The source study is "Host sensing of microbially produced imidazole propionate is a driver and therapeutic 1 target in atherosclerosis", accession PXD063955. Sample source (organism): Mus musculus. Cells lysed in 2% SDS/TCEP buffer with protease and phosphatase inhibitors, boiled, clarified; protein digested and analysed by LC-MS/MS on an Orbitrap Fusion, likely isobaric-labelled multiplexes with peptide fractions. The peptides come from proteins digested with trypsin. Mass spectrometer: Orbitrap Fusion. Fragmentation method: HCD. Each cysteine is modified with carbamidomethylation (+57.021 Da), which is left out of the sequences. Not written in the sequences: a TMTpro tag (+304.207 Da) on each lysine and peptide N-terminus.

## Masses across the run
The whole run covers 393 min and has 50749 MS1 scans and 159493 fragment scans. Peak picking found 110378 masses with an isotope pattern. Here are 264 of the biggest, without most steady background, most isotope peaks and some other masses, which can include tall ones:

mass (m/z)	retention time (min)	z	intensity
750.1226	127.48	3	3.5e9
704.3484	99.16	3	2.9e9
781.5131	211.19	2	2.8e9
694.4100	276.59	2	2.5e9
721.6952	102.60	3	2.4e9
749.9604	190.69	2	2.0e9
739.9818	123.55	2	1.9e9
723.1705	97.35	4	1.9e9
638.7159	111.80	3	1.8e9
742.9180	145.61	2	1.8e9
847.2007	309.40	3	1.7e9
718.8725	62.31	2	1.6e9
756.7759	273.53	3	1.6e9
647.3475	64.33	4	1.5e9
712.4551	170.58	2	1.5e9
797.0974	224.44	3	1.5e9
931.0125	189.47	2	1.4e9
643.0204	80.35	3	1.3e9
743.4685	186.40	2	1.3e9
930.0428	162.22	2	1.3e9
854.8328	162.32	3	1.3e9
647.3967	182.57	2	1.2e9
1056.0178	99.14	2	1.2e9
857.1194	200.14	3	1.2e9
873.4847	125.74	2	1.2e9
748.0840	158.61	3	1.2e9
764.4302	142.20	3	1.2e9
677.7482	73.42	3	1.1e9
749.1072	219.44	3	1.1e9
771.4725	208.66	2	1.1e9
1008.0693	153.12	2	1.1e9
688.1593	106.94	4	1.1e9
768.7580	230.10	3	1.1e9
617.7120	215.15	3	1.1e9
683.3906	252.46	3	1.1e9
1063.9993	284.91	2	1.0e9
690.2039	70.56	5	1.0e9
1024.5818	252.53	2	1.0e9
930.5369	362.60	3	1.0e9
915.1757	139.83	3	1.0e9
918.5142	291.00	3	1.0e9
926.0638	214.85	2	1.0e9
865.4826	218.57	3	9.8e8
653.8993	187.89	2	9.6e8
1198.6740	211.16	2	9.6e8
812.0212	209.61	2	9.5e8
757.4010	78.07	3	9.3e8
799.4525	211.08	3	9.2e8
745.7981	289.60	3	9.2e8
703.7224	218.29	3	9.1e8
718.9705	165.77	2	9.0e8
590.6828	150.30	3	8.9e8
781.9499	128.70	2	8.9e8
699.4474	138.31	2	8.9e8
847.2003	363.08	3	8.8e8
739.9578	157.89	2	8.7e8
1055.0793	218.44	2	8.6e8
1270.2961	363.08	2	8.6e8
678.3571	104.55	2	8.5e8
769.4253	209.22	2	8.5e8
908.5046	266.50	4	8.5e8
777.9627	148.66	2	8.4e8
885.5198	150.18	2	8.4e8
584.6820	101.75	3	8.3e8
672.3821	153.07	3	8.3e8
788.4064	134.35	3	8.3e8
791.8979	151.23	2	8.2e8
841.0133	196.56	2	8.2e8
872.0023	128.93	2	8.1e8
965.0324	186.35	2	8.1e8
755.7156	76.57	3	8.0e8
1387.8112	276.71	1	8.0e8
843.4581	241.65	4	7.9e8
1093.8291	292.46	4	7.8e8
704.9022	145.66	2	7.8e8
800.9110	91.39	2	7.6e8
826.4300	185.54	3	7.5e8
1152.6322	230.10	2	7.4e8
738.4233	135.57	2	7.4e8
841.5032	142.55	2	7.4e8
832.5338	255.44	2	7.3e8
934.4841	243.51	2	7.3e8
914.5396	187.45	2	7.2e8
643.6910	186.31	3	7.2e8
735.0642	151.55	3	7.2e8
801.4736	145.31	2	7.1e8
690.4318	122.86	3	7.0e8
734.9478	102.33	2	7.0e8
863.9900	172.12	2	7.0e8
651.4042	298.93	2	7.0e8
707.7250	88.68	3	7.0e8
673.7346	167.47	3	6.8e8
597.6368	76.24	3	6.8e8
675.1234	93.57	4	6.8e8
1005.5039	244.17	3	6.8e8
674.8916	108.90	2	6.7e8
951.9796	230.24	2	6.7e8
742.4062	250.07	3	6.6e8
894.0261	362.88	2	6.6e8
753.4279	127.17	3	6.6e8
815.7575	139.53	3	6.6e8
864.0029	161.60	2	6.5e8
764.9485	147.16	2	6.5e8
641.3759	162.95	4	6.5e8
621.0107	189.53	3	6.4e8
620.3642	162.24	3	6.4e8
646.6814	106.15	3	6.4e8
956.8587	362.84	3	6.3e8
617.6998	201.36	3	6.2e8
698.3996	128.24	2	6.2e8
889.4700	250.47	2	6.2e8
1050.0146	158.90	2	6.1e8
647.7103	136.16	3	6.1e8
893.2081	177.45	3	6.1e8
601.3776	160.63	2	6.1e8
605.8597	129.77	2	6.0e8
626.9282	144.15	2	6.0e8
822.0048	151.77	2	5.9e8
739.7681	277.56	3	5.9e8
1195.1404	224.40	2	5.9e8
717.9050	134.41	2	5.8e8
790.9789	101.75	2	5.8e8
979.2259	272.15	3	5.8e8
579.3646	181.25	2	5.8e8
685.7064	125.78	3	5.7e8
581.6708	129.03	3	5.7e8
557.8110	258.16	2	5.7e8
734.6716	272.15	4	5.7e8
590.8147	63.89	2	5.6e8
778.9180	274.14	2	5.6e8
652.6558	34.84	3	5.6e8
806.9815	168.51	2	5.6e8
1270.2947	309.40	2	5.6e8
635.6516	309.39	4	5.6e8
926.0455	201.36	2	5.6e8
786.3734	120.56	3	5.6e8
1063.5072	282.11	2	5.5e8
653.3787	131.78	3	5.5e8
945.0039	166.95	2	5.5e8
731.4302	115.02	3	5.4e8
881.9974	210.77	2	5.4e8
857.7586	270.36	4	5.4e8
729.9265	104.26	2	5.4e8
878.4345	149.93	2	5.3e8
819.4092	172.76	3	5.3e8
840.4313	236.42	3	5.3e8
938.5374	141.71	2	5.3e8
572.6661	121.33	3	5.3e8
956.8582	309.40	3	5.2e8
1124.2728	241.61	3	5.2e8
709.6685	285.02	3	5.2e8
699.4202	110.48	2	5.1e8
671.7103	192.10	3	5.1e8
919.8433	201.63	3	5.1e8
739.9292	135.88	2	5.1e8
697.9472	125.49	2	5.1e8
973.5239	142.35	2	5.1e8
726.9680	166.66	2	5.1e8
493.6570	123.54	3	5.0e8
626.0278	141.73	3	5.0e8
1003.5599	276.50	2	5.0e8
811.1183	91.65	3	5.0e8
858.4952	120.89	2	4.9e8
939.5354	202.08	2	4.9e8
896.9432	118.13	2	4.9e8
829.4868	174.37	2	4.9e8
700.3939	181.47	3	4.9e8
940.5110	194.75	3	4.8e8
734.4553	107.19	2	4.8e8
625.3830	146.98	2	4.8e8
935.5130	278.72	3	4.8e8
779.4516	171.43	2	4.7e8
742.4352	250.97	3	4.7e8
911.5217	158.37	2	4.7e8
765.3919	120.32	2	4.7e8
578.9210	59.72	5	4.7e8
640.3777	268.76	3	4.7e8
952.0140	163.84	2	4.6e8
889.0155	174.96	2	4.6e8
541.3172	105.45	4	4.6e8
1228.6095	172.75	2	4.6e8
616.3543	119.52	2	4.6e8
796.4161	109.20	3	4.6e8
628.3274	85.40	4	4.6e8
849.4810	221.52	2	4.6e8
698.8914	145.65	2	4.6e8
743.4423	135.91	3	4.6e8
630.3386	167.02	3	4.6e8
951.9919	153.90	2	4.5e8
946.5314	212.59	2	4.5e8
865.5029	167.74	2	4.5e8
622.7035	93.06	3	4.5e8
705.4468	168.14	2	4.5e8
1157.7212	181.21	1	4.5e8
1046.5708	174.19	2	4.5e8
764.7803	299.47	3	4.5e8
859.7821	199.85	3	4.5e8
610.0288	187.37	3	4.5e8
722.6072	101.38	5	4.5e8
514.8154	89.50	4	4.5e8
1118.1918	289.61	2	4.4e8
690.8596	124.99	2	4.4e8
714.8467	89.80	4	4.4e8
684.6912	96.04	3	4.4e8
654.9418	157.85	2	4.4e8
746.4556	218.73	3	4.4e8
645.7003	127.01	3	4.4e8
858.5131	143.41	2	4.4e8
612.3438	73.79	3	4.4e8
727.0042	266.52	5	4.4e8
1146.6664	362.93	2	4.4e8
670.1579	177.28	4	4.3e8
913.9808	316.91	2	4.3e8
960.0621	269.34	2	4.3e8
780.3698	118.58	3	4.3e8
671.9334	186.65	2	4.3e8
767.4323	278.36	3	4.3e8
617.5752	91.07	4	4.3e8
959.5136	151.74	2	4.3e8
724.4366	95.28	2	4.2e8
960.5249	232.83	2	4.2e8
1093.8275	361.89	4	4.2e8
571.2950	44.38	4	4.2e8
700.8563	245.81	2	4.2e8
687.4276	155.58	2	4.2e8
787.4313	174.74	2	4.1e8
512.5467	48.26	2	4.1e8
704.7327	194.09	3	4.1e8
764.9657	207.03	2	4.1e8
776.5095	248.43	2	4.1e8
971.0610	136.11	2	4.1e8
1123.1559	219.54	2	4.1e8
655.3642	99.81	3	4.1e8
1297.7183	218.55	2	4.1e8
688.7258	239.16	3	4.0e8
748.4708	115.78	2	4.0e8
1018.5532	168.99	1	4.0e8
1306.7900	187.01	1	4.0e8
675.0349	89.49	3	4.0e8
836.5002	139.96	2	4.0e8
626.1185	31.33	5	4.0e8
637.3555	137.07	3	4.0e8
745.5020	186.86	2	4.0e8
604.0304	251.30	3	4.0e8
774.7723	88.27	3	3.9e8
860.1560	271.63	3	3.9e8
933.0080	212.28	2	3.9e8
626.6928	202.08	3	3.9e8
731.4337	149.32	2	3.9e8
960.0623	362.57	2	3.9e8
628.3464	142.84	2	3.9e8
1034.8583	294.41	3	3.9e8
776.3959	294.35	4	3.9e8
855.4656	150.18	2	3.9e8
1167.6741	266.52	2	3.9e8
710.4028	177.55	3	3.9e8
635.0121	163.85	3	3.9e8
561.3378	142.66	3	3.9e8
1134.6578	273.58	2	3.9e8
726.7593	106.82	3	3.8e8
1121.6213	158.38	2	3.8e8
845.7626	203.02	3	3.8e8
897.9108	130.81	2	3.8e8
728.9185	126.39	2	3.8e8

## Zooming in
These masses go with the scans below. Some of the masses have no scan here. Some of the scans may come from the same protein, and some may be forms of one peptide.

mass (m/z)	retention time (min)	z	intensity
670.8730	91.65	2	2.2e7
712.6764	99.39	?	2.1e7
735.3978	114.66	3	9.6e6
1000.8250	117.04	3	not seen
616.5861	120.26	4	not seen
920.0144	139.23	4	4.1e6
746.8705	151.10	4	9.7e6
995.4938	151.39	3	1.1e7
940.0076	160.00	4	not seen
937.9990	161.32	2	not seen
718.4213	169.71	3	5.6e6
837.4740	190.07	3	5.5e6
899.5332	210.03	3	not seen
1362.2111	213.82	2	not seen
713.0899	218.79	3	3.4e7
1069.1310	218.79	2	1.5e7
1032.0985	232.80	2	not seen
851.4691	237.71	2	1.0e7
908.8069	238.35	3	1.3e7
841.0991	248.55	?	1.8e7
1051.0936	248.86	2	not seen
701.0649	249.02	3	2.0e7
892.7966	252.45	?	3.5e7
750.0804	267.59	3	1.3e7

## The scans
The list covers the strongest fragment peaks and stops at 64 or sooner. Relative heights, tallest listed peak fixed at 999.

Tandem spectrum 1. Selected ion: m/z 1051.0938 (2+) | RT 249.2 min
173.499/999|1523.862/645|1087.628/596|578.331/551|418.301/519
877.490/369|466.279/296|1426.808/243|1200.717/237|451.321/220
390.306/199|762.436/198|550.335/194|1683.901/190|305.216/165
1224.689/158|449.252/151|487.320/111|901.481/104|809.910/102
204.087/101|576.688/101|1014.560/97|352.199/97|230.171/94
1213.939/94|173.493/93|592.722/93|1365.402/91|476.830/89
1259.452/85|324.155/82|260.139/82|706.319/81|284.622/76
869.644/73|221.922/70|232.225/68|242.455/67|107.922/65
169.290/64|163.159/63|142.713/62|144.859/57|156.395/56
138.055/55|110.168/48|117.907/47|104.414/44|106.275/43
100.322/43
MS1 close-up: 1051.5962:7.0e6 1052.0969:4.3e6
Interpretation: LCPPELPIPGSGLPPPR - 90%
Source protein: Multifunctional protein CAD (Cad, B2RQC6)
Fragment ions:
305.216	whole tag
324.155	int. PPE
352.199	y3-NH3
390.306	a1
418.301	b1
449.252	y4-NH3
466.279	y4
550.335	a2
578.331	b2
762.436	y15++
877.490	y9
901.481	b5
1014.560	b6
1087.628	y11
1200.717	y12
1426.808	y14
1523.862	y15
1683.901	y16

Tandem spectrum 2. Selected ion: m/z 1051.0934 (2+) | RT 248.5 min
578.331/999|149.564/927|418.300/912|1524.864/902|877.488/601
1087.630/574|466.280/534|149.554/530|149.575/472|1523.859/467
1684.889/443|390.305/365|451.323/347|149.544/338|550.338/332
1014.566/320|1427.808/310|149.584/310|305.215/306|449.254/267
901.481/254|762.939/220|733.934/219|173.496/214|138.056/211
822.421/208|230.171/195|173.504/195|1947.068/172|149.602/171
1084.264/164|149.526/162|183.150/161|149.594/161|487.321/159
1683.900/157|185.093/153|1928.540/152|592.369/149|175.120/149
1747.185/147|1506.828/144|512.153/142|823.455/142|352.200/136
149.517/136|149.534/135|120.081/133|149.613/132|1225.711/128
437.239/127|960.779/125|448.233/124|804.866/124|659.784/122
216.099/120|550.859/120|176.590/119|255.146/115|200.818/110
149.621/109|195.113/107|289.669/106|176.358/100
Same precursor as scan 1. Shared peaks include that scan's b2, b5, b6, y4, y9, y11, y15 and y16.
Interpretation: LCPPELPIPGSGLPPPR - 90%
Source protein: Multifunctional protein CAD (Cad, B2RQC6)
Fragment ions:
175.120	y1
255.146	y2-NH3
305.215	whole tag
352.200	y3-NH3
390.305	a1
418.300	b1
437.239	int. PPEL
449.254	y4-NH3
466.280	y4
550.338	a2
578.331	b2
877.488	y9
901.481	b5
1014.566	b6
1087.630	y11
1506.828	y15-NH3
1523.859	y15
1683.900	y16

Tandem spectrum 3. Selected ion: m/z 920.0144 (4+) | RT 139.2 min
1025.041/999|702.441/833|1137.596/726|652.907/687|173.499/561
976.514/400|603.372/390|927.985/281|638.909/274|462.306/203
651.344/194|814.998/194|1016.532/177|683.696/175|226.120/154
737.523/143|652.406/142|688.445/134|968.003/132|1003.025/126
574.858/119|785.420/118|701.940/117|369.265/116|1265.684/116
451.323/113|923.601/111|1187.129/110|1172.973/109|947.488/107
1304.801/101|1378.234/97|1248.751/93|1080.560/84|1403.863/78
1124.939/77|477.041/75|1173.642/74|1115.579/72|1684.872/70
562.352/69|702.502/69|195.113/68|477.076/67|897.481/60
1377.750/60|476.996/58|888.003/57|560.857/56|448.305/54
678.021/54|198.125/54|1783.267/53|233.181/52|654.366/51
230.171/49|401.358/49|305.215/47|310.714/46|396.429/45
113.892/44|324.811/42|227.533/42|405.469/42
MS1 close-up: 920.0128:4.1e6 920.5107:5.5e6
Interpretation: KWPQGVVPQPPPSTPATTEITTTPERPR - 90%
Source protein: Multifunctional protein CAD (Cad, B2RQC6)
Fragment ions:
195.113	int. PP
198.125	int. PQ-CO
226.120	int. PQ
305.215	whole tag
369.265	b1++
462.306	b2++
574.858	b4++
603.372	b5++
651.344	y18+++
652.907	b6++
654.366	y5
683.696	y19+++
702.441	b7++
737.523	b1
785.420	y14++
814.998	b9++
923.601	b2
927.985	y17++
968.003	y18-NH3++
976.514	y18++
1016.532	y19-NH3++
1025.041	y19++
1080.560	y20-NH3++
1137.596	y21++
1187.129	y22++
1304.801	b6
1403.863	b7

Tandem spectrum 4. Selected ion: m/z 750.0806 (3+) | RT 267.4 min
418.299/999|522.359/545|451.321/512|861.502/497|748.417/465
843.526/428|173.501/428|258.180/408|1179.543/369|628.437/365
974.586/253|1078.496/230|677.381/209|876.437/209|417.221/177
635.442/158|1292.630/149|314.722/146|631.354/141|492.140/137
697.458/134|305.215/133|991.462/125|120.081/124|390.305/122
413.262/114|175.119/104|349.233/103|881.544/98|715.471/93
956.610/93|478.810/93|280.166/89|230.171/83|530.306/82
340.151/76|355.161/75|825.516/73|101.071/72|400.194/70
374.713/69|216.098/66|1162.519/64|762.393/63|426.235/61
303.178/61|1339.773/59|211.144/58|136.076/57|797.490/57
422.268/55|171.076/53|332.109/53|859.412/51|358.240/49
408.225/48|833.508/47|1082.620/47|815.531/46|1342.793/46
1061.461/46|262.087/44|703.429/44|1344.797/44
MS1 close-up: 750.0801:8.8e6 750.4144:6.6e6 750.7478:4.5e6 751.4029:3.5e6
Interpretation: IPLSQLLTSDNMTINQR - 99%
Source protein: Extended synaptotagmin-2 (Esyt2, Q3TZZ7)
Fragment ions:
101.071	Q immonium
175.119	y1
211.144	int. PL
216.098	int. SQ
303.178	y2
305.215	whole tag
390.305	a1
400.194	y3-NH3
417.221	y3
418.299	b1
426.235	int. PLSQ
530.306	y4
628.437	b3
631.354	y5
697.458	b4-H2O
715.471	b4
762.393	y6
815.531	a5
825.516	b5-H2O
843.526	b5
859.412	y7-NH3
876.437	y7
956.610	b6
991.462	y8
1061.461	y9-NH3
1078.496	y9
1162.519	y10-NH3
1179.543	y10
1292.630	y11
Probable second peptide in the scan: GLSDALICTDDFIAK/3 at m/z 749.74, with y1 451.321, y2 522.359, y3 635.442, b4 677.381, b5 748.417, b6 861.502, b7 974.586

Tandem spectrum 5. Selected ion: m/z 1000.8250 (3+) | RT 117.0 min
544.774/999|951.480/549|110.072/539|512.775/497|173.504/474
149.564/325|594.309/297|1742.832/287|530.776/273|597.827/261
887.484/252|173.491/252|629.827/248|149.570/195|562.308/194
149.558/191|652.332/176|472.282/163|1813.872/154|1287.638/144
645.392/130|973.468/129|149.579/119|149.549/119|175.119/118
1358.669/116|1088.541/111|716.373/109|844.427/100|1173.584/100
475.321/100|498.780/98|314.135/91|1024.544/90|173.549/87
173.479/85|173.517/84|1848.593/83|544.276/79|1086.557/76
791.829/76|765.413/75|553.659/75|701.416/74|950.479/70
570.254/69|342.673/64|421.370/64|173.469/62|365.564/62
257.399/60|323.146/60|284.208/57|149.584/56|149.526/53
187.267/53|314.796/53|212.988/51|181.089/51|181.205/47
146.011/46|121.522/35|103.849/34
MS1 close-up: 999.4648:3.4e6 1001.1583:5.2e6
Interpretation: M[Oxidation]AEIGEHVAPSEAANSLEQAQAAAER - 99%
Source protein: Multifunctional protein CAD (Cad, B2RQC6)
Fragment ions:
110.072	H immonium
175.119	y1
314.135	int. PSE
544.774	b7++
570.254	int. PSEAAN
594.309	b8++
629.827	b9++
652.332	b3
701.416	b4-CH4SO
716.373	y7
765.413	b4
844.427	y8
887.484	b6-CH4SO
951.480	b6
973.468	y9
1024.544	b7-CH4SO
1086.557	y10
1088.541	b7
1173.584	y11
1287.638	y12
1358.669	y13
1742.832	y17
1813.872	y18

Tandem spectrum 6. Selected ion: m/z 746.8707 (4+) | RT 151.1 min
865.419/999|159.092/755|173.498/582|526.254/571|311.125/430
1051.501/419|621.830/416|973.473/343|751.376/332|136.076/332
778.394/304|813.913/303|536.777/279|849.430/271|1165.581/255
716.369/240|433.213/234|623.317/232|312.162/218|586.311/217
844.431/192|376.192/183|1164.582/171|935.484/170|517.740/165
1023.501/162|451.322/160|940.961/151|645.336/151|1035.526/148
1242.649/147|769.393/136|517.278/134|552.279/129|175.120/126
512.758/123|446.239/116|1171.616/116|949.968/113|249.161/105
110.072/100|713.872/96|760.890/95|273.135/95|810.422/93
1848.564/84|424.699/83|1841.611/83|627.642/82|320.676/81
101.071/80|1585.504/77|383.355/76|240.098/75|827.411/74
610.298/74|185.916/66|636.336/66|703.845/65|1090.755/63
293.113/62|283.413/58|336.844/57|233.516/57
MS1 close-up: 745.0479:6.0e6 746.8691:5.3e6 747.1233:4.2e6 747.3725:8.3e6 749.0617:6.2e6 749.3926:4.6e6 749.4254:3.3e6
Compared with scan 5, the neutral mass is about 16.00 Da lighter. Shared peaks include that scan's y1, y7, y8 and y9. Shifted by that mass, divided by the ion's charge: scan 5's b3 to 636.336, b6 to 935.484, b7++ to 536.777, b8++ to 586.311, b9++ to 621.830.
Interpretation: MAEIGEHVAPSEAANSLEQAQAAAER - 99%
Source protein: Multifunctional protein CAD (Cad, B2RQC6)
Fragment ions:
101.071	Q immonium
110.072	H immonium
175.120	y1
446.239	y4
517.278	y5
536.777	b7++
586.311	b8++
621.830	b9++
636.336	b3
645.336	y6
713.872	b11++
716.369	y7
769.393	b12-H2O++
778.394	b12++
813.913	b13++
827.411	y8-NH3
844.431	y8
849.430	b14++
935.484	b6
940.961	b16-H2O++
949.968	b16++
973.473	y9
1171.616	b8
1242.649	b9

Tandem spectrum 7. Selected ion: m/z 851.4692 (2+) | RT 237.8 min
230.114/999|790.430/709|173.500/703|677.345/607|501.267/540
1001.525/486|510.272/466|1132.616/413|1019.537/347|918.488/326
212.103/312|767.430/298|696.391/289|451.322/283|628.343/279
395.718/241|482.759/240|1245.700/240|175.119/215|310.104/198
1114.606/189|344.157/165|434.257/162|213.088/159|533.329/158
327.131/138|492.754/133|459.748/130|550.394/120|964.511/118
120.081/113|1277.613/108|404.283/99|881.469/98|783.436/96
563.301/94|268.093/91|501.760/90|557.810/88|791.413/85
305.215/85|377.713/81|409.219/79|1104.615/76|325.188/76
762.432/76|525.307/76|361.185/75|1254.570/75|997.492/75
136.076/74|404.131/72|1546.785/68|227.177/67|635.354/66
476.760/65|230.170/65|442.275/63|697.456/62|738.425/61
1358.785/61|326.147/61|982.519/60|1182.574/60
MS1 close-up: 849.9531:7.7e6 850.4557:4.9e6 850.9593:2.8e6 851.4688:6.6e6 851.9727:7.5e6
Interpretation: EENIQTLLINPN - 99%
Source protein: Multifunctional protein CAD (Cad, B2RQC6)
Fragment ions:
212.103	y2-H2O
213.088	y2-NH3
227.177	int. LL
230.114	y2
305.215	whole tag
325.188	int. INP
326.147	y3-H2O
327.131	y3-NH3
344.157	y3
434.257	b1
563.301	b2
677.345	b3
762.432	a4
767.430	y7-NH3
790.430	b4
918.488	b5
1001.525	b6-H2O
1019.537	b6
1114.606	b7-H2O
1132.616	b7
1245.700	b8
1358.785	b9

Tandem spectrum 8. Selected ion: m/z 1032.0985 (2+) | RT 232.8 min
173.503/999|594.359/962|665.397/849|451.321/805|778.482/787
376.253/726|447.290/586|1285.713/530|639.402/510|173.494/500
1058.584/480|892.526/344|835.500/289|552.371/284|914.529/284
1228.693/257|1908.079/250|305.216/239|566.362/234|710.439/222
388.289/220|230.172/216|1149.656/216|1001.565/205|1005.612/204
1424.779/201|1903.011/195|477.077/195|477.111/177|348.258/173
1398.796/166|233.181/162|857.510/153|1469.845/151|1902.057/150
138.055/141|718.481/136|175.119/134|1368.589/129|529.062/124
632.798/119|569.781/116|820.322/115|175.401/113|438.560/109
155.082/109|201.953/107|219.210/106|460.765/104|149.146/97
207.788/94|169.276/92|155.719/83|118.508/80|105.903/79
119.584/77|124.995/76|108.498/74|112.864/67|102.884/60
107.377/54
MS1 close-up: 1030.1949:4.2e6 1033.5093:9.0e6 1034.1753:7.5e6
Interpretation: AAFALGGLGSGFASTK - 90%
Source protein: Multifunctional protein CAD (Cad, B2RQC6)
Fragment ions:
305.216	whole tag
348.258	a1
376.253	b1
447.290	b2
451.321	y1
552.371	y2
566.362	a3
594.359	b3
639.402	y3
665.397	b4
710.439	y4
778.482	b5
835.500	b6
857.510	y5
892.526	b7
914.529	y6
1001.565	y7
1005.612	b8
1058.584	y8
1149.656	b10
1228.693	y10
1285.713	y11
1398.796	y12
1424.779	b13
1469.845	y13

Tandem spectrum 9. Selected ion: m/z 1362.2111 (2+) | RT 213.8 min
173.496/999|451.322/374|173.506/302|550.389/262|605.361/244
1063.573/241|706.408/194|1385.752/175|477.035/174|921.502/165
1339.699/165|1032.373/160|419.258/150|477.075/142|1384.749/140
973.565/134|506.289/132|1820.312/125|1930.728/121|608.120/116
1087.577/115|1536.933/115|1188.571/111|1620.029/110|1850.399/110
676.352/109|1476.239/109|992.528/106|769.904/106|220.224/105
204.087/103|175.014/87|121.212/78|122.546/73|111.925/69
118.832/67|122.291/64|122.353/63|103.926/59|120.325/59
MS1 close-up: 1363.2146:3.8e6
Interpretation: NSVTGGTAAFEPSLDYCVVK - 99%
Source protein: Multifunctional protein CAD (Cad, B2RQC6)
Fragment ions:
419.258	b1
451.322	y1
506.289	b2
550.389	y2
605.361	b3
706.408	b4
921.502	b7
992.528	b8
1063.573	b9
1087.577	y6
1339.699	b11
1384.749	y9
1385.752	y9 isotope

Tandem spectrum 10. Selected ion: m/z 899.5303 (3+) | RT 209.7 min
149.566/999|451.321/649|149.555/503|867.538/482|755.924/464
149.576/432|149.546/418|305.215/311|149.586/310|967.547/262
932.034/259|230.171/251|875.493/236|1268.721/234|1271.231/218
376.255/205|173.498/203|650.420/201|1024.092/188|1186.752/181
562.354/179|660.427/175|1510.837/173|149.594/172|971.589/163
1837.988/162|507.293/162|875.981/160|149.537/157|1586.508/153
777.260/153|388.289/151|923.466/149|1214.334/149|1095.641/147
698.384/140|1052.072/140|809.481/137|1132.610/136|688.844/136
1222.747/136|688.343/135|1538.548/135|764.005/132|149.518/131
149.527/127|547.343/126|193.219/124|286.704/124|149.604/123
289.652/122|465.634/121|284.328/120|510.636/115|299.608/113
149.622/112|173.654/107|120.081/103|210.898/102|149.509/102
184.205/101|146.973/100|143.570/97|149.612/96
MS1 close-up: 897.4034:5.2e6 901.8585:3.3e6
Interpretation: AMPNTRPPIIDAPALALAQK - 85%; or another sequence or form - 15%
Source protein: Multifunctional protein CAD (Cad, B2RQC6)
Fragment ions:
305.215	whole tag
376.255	b1
451.321	y1
507.293	b2
562.354	y2-NH3
650.420	y3
755.924	b11++
875.493	b14++
932.034	b15++
967.547	b16++
1024.092	b17++
1095.641	y18++
1186.752	y9
1510.837	b11

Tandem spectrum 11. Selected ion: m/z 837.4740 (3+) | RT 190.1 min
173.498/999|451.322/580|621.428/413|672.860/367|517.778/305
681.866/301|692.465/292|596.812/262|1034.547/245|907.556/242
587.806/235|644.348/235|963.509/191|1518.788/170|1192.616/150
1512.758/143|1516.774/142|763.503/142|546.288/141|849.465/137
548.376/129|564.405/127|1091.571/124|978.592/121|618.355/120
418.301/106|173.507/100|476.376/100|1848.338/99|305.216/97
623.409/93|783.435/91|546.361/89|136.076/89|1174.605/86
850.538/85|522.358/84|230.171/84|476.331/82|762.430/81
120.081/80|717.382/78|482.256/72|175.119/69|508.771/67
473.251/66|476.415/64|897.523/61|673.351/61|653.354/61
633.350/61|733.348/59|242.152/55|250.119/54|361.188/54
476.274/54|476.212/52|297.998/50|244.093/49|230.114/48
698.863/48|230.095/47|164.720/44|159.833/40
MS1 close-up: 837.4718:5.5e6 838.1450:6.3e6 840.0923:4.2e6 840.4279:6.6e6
Interpretation: LGASSENAGTLGAVAGSAAGLK - 99%
Source protein: Multifunctional protein CAD (Cad, B2RQC6)
Fragment ions:
230.114	int. AGT
242.152	int. LGA
305.216	whole tag
418.301	b1
451.322	y1
546.361	b3
564.405	y2
621.428	y3
692.465	y4
763.503	y5
849.465	b6
850.538	y6
907.556	y7
963.509	b7
978.592	y8
1034.547	b8
1091.571	b9
1174.605	b10-H2O
1192.616	b10

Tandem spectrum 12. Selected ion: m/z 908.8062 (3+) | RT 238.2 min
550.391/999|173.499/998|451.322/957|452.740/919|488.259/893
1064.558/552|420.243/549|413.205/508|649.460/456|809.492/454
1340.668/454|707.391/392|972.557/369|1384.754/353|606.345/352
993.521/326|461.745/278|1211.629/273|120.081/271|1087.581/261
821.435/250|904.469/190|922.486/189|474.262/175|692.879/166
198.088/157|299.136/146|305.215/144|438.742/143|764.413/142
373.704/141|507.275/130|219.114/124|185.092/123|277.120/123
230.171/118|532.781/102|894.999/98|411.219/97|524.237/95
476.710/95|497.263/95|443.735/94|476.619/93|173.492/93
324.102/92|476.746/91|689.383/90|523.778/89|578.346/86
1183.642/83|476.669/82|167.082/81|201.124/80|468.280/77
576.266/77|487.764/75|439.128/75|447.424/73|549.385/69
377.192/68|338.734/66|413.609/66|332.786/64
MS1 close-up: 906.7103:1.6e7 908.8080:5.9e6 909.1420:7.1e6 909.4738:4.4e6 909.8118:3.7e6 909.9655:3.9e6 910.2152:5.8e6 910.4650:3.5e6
Relative to scan 9, this peptide measures about 0.99 Da heavier. Recurring here: that scan's y1, y2, y6 and y9. Shifted by that mass: scan 9's b1 to 420.243, b2 to 507.275, b3 to 606.345, b4 to 707.391, b7 to 922.486.
Interpretation: N[Deamidated]SVTGGTAAFEPSLDYCVVK - 99%
Source protein: Multifunctional protein CAD (Cad, B2RQC6)
Fragment ions:
120.081	F immonium
167.082	int. PS-H2O
185.092	int. PS
201.124	int. VT
219.114	int. AF
277.120	int. FE
305.215	whole tag
324.102	int. YC
413.205	int. PSLD
420.243	b1
439.128	int. DYC
451.322	y1
507.275	b2
550.391	y2
576.266	int. PSLDY
578.346	a3
606.345	b3
649.460	y3
689.383	b4-H2O
692.879	y9++
707.391	b4
764.413	b5
809.492	y4
821.435	b6
904.469	b7-H2O
922.486	b7
972.557	y5
993.521	b8
1064.558	b9
1087.581	y6
1183.642	y7-NH3
1211.629	b10
1340.668	b11
1384.754	y9

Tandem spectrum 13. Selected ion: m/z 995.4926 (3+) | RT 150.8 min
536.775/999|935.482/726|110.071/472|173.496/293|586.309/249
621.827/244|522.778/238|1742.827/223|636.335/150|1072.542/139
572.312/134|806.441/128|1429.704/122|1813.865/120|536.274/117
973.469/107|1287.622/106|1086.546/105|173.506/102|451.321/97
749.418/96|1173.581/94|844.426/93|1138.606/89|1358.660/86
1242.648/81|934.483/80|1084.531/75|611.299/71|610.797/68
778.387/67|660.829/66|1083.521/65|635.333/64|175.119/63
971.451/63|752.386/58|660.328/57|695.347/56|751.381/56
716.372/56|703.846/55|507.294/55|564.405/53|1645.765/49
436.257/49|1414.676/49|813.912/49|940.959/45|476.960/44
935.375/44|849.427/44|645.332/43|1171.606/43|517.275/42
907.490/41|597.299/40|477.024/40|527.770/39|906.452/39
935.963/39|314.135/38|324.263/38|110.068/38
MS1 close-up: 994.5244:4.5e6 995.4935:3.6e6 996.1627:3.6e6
The same neutral mass as scan 6, at another charge and at about the same time. Shared peaks include that scan's b13++, b14++, y1, y5, y6, y7, y8 and y9.
Interpretation: MAEIGEHVAPSEAANSLEQAQAAAER - 99%
Source protein: Multifunctional protein CAD (Cad, B2RQC6)
Fragment ions:
110.071	H immonium
175.119	y1
314.135	int. PSE
436.257	b1
507.294	b2
517.275	y5
527.770	b7-H2O++
536.775	b7++
586.309	b8++
621.827	b9++
636.335	b3
645.332	y6
716.372	y7
749.418	b4
778.387	b12++
806.441	b5
813.912	b13++
844.426	y8
849.427	b14++
906.452	b15++
907.490	a6
935.482	b6
940.959	b16-H2O++
973.469	y9
1072.542	b7
1086.546	y10
1171.606	b8
1173.581	y11
1242.648	b9
1287.622	y12
1358.660	y13
1429.704	y14
1645.765	y16
1742.827	y17
1813.865	y18

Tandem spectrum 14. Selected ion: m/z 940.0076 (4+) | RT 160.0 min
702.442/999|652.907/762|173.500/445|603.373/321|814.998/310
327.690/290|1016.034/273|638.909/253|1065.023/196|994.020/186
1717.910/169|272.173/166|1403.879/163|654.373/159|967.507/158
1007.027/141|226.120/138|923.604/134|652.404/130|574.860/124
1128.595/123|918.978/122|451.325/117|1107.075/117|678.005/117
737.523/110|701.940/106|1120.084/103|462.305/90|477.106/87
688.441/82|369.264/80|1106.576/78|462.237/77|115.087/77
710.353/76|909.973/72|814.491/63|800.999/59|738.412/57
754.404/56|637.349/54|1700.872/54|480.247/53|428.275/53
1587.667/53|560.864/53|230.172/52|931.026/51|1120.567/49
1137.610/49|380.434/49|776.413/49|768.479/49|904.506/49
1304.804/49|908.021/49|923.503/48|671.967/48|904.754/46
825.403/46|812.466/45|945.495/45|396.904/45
Relative to scan 3, the neutral mass is about 79.97 Da heavier. Shared peaks include scan 3's b4++, b5++, b6, b6++, b7, b7++, b9++ and y5. Shifted by that mass, divided by the ion's charge: scan 3's y14++ to 825.403, y18+++ to 678.005, y19++ to 1065.023, y19+++ to 710.353.
Interpretation: KWPQGVVPQPPPSTPATTEITTT[Phospho]PERPR - 60%; or KWPQGVVPQPPPSTPATTEITT[Phospho]TPERPR - 10%; or KWPQGVVPQPPPSTPATTEIT[Phospho]TTPERPR - 5%; or KWPQGVVPQPPPSTPATT[Phospho]EITTTPERPR - 5%; or another sequence or form - 20%
Localization is not certain.
Source protein: Multifunctional protein CAD (Cad, B2RQC6)
Fragment ions (top candidate):
226.120	int. PQ
272.173	y2
327.690	y5++
369.264	b1++
428.275	y3
462.305	b2++
480.247	int. PPPST
574.860	b4++
603.373	b5++
637.349	y5-NH3
652.907	b6++
654.373	y5
678.005	y18+++
702.442	b7++
710.353	y19+++
737.523	b1
776.413	y14-H3PO4++
814.998	b9++
825.403	y14++
918.978	y17-H3PO4++
923.604	b2
967.507	y18-H3PO4++
1016.034	y19-H3PO4++
1065.023	y19++
1128.595	y21-H3PO4++
1304.804	b6
1403.879	b7

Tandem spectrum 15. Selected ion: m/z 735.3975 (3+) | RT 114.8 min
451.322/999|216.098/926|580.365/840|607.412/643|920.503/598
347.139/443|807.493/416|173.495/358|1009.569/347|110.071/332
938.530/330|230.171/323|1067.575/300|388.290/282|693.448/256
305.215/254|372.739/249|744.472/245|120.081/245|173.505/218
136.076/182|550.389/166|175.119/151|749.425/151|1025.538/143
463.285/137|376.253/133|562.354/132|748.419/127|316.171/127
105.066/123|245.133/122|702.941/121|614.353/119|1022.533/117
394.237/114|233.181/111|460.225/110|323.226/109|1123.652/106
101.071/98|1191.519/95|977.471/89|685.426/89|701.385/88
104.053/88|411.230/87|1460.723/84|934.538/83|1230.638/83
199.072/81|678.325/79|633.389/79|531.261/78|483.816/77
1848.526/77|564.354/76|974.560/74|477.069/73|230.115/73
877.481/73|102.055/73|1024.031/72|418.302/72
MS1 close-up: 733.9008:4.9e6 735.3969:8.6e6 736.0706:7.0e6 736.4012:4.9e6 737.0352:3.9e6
Interpretation: ASLGTADFYTEHGVK - 99%
Source protein: Multifunctional protein CAD (Cad, B2RQC6)
Fragment ions:
102.055	E immonium
110.071	H immonium
120.081	F immonium
136.076	Y immonium
230.115	int. GTA
305.215	whole tag
372.739	y4++
376.253	b1
451.322	y1
463.285	b2
550.389	y2
607.412	y3
633.389	b4
744.472	y4
920.503	b7
974.560	y6
1067.575	b8
1230.638	b9
1460.723	b11

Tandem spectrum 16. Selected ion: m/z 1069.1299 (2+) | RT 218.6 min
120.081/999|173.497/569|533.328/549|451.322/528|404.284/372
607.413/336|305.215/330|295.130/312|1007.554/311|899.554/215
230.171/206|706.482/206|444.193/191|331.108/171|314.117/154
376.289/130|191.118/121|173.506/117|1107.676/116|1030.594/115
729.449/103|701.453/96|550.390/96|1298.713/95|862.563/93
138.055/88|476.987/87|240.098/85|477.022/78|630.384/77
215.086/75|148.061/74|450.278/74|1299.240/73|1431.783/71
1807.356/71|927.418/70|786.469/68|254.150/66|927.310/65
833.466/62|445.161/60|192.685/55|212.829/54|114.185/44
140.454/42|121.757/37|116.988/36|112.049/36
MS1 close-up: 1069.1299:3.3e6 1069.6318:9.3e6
Interpretation: VEPVGLMTGSGVVGVK - 99%
Source protein: Multifunctional protein CAD (Cad, B2RQC6)
Fragment ions:
254.150	int. PVG
305.215	whole tag
376.289	a1
404.284	b1
451.322	y1
533.328	b2
550.390	y2
607.413	y3
630.384	b3
701.453	a4
706.482	y4
729.449	b4
786.469	b5
862.563	y6
899.554	b6
1030.594	b7
1107.676	y9
1431.783	b12

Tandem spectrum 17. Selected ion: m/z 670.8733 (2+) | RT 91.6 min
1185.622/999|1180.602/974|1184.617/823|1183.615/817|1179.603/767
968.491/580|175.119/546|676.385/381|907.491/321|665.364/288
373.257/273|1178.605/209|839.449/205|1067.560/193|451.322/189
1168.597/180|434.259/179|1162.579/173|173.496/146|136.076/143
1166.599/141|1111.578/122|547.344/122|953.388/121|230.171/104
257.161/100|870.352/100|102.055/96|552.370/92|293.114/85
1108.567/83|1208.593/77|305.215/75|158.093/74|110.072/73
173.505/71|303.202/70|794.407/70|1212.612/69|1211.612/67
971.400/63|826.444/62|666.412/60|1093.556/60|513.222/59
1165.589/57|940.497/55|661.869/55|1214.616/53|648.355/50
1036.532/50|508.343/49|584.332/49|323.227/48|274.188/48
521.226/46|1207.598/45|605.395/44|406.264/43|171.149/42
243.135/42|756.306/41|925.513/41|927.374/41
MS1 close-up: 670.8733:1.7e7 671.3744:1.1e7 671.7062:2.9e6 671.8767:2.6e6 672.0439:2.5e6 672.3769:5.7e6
Interpretation: EIEYEVVR - 99%
Source protein: Multifunctional protein CAD (Cad, B2RQC6) (or a close relative)
Fragment ions:
102.055	E immonium
136.076	Y immonium
158.093	y1-NH3
175.119	y1
257.161	y2-NH3
274.188	y2
305.215	whole tag
373.257	y3
406.264	a1
434.259	b1
521.226	int. EYEV
547.344	b2
661.869	parent-H2O++
665.364	y5
676.385	b3
794.407	y6
839.449	b4
907.491	y7
940.497	a5
968.491	b5
1067.560	b6

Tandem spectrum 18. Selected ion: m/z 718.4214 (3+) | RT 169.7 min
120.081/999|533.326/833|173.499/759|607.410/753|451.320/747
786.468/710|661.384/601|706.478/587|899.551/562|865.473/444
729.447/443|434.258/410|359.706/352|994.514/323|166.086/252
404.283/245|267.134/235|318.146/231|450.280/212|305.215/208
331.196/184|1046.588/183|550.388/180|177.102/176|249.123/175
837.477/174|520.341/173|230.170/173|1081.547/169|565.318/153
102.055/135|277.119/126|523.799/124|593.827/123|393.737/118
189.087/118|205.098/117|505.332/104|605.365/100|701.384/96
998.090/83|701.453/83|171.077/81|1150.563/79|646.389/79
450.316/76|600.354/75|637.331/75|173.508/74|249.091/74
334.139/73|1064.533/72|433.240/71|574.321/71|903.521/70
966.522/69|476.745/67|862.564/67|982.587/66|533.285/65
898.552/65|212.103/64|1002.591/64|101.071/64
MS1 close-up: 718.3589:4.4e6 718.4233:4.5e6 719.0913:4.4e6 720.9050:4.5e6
Against scan 16, the neutral mass is about 16.00 Da heavier. Recurring here: scan 16's b4, b5, b6, y1, y2, y3, y4 and y6. Shifted by that mass: scan 16's b7 to 1046.588.
Interpretation: VEPVGLM[Oxidation]TGSGVVGVK - 99%
Source protein: Multifunctional protein CAD (Cad, B2RQC6)
Fragment ions:
102.055	E immonium
305.215	whole tag
318.146	int. GLM[Oxidation]
404.283	b1
451.320	y1
505.332	a2
533.326	b2
550.388	y2
607.410	y3
701.453	a4
706.478	y4
729.447	b4
786.468	b5
862.564	y6
899.551	b6
982.587	b7-CH4SO
1046.588	b7

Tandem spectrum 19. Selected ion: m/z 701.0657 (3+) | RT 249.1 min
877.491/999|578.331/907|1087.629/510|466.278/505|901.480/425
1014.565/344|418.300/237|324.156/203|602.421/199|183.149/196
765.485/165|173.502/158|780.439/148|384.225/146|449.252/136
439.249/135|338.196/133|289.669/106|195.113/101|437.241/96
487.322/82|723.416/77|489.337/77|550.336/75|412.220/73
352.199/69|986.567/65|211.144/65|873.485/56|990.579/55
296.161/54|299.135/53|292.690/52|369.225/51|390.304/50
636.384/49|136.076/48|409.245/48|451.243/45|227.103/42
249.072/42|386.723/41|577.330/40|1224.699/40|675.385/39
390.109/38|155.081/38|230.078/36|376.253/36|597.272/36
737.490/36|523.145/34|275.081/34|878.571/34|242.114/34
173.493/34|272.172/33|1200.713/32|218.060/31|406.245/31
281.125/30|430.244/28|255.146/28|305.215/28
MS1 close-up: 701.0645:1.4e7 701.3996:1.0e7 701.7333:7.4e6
Same neutral mass as scan 1, at another charge and at about the same time. Shared peaks include scan 1's b1, b2, b5, b6, y4, y9, y11 and y12.
Interpretation: LCPPELPIPGSGLPPPR - 99%
Source protein: Multifunctional protein CAD (Cad, B2RQC6)
Fragment ions:
155.081	int. PG
183.149	int. LP-CO
195.113	int. PP
211.144	int. LP
227.103	int. PE
242.114	int. PGS
255.146	y2-NH3
272.172	y2
299.135	int. PGSG
305.215	whole tag
324.156	int. PPE
352.199	y3-NH3
369.225	y3
390.304	a1
412.220	int. PGSGL
418.300	b1
430.244	y9-H2O++
437.241	int. PPEL
439.249	y9++
449.252	y4-NH3
466.278	y4
550.336	a2
578.331	b2
636.384	y6
675.385	b3
723.416	y7
780.439	y8
873.485	a5
877.491	y9
901.480	b5
986.567	a6
990.579	y10
1014.565	b6
1087.629	y11
1200.713	y12
1224.699	b8

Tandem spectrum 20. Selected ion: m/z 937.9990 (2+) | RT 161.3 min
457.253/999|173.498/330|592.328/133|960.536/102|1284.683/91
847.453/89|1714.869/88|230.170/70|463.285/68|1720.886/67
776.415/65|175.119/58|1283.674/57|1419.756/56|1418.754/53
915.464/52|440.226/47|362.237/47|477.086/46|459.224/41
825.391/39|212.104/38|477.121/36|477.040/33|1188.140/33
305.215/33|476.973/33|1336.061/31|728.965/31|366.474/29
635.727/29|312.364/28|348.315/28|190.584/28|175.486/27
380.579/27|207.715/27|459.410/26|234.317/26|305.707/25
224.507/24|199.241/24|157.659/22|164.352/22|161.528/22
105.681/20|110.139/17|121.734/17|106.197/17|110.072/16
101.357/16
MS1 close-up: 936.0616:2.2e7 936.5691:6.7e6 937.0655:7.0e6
Interpretation: GTEPSALPFVDPNAR - 99%
Source protein: Multifunctional protein CAD (Cad, B2RQC6)
Fragment ions:
175.119	y1
212.104	int. PN
305.215	whole tag
362.237	b1
440.226	y4-NH3
457.253	y4
459.224	int. PFVD
463.285	b2
592.328	b3
776.415	b5
847.453	b6
915.464	y8
960.536	b7
1283.674	y12
1418.754	b11
1419.756	b11 isotope

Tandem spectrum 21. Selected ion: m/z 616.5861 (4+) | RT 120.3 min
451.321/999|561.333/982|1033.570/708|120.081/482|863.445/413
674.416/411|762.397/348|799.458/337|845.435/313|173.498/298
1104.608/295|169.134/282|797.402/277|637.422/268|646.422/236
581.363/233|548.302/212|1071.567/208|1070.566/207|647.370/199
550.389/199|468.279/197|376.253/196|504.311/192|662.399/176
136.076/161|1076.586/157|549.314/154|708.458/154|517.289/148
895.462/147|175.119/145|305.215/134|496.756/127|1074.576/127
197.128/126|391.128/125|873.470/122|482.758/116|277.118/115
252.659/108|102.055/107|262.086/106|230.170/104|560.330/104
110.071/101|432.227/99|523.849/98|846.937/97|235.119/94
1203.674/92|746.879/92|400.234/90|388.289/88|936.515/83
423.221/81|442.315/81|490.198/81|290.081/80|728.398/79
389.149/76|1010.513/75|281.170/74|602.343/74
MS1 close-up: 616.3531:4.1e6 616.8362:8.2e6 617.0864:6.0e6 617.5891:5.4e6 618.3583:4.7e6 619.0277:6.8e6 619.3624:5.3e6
Interpretation: AQGLPVTCEVAPHHLFLNR - 99%
Source protein: Multifunctional protein CAD (Cad, B2RQC6)
Fragment ions:
102.055	E immonium
110.071	H immonium
120.081	F immonium
169.134	int. PV-CO
175.119	y1
197.128	int. PV
235.119	int. PH
262.086	int. TC
290.081	int. CE
305.215	whole tag
376.253	b1
389.149	int. CEV
391.128	int. TCE
400.234	y6++
490.198	int. VTCE
504.311	b2
517.289	y8++
549.314	y4
561.333	b3
602.343	y10++
646.422	a4
662.399	y5
674.416	b4
746.879	y12++
797.402	y13++
799.458	y6
846.937	y14++
895.462	y15++
936.515	y7
1033.570	y8
1104.608	y9
1203.674	y10

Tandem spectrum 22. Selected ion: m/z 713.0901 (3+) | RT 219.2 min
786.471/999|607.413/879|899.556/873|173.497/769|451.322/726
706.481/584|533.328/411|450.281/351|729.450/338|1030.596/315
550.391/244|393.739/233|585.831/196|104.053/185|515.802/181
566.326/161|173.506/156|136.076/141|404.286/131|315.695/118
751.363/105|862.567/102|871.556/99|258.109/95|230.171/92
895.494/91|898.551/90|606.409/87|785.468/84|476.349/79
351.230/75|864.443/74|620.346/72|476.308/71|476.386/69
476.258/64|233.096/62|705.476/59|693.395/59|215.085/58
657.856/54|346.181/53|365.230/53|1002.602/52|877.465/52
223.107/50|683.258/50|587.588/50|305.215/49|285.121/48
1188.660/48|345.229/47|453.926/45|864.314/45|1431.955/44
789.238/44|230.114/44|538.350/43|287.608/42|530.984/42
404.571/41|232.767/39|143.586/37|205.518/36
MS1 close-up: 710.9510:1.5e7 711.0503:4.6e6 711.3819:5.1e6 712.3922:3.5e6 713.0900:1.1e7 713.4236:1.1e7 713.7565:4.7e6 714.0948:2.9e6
Same neutral mass as scan 16, in a different charge state. The peaks in common include that scan's b5, b6, b7, y1, y2, y3, y4 and y6.
Interpretation: VEPVGLMTGSGVVGVK - 99%
Source protein: Multifunctional protein CAD (Cad, B2RQC6)
Fragment ions:
104.053	M immonium
215.085	int. MT-H2O
233.096	int. MT
305.215	whole tag
345.229	y4-NH3++
346.181	int. LMT
404.286	b1
451.322	y1
533.328	b2
550.391	y2
607.413	y3
706.481	y4
729.450	b4
786.471	b5
862.567	y6
871.556	a6
899.556	b6
1002.602	a7
1030.596	b7
1188.660	b9

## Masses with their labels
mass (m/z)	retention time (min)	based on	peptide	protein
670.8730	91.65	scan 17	EIEYEVVR	Cad (or a close relative)
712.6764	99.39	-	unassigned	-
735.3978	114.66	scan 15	ASLGTADFYTEHGVK	Cad
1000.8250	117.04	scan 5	M[Oxidation]AEIGEHVAPSEAANSLEQAQAAAER	Cad
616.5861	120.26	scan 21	AQGLPVTCEVAPHHLFLNR	Cad
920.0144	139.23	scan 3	KWPQGVVPQPPPSTPATTEITTTPERPR	Cad
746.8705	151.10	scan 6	MAEIGEHVAPSEAANSLEQAQAAAER	Cad
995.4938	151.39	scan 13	MAEIGEHVAPSEAANSLEQAQAAAER	Cad
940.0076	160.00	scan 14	KWPQGVVPQPPPSTPATTEITTT[Phospho]PERPR (site uncertain)	Cad
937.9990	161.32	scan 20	GTEPSALPFVDPNAR	Cad
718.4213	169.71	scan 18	VEPVGLM[Oxidation]TGSGVVGVK	Cad
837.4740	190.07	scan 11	LGASSENAGTLGAVAGSAAGLK	Cad
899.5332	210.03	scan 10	AMPNTRPPIIDAPALALAQK	Cad
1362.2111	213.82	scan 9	NSVTGGTAAFEPSLDYCVVK	Cad
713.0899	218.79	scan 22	VEPVGLMTGSGVVGVK	Cad
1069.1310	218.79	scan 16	VEPVGLMTGSGVVGVK	Cad
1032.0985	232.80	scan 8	AAFALGGLGSGFASTK	Cad
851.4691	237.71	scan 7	EENIQTLLINPN	Cad
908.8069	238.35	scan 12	N[Deamidated]SVTGGTAAFEPSLDYCVVK	Cad
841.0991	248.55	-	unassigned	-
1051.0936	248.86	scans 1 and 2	LCPPELPIPGSGLPPPR	Cad
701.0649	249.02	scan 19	LCPPELPIPGSGLPPPR	Cad
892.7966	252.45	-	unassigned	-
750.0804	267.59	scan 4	IPLSQLLTSDNMTINQR	Esyt2

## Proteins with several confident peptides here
- Scans 1, 2, 3, 5, 6, 7, 8, 9, 10, 11, 12, 13, 14, 15, 16, 17, 18, 19, 20, 21 and 22: 13 peptides of Multifunctional protein CAD (Cad, B2RQC6). These scans cover residues 142-156, 378-394, 425-436, 522-547, 556-571, 599-606, 720-739, 1247-1262, 1344-1358, 1502-1521, 1535-1556, 1629-1647 and 1811-1838 of its 2225 residues. 1 of the peptides could also come from a close relative.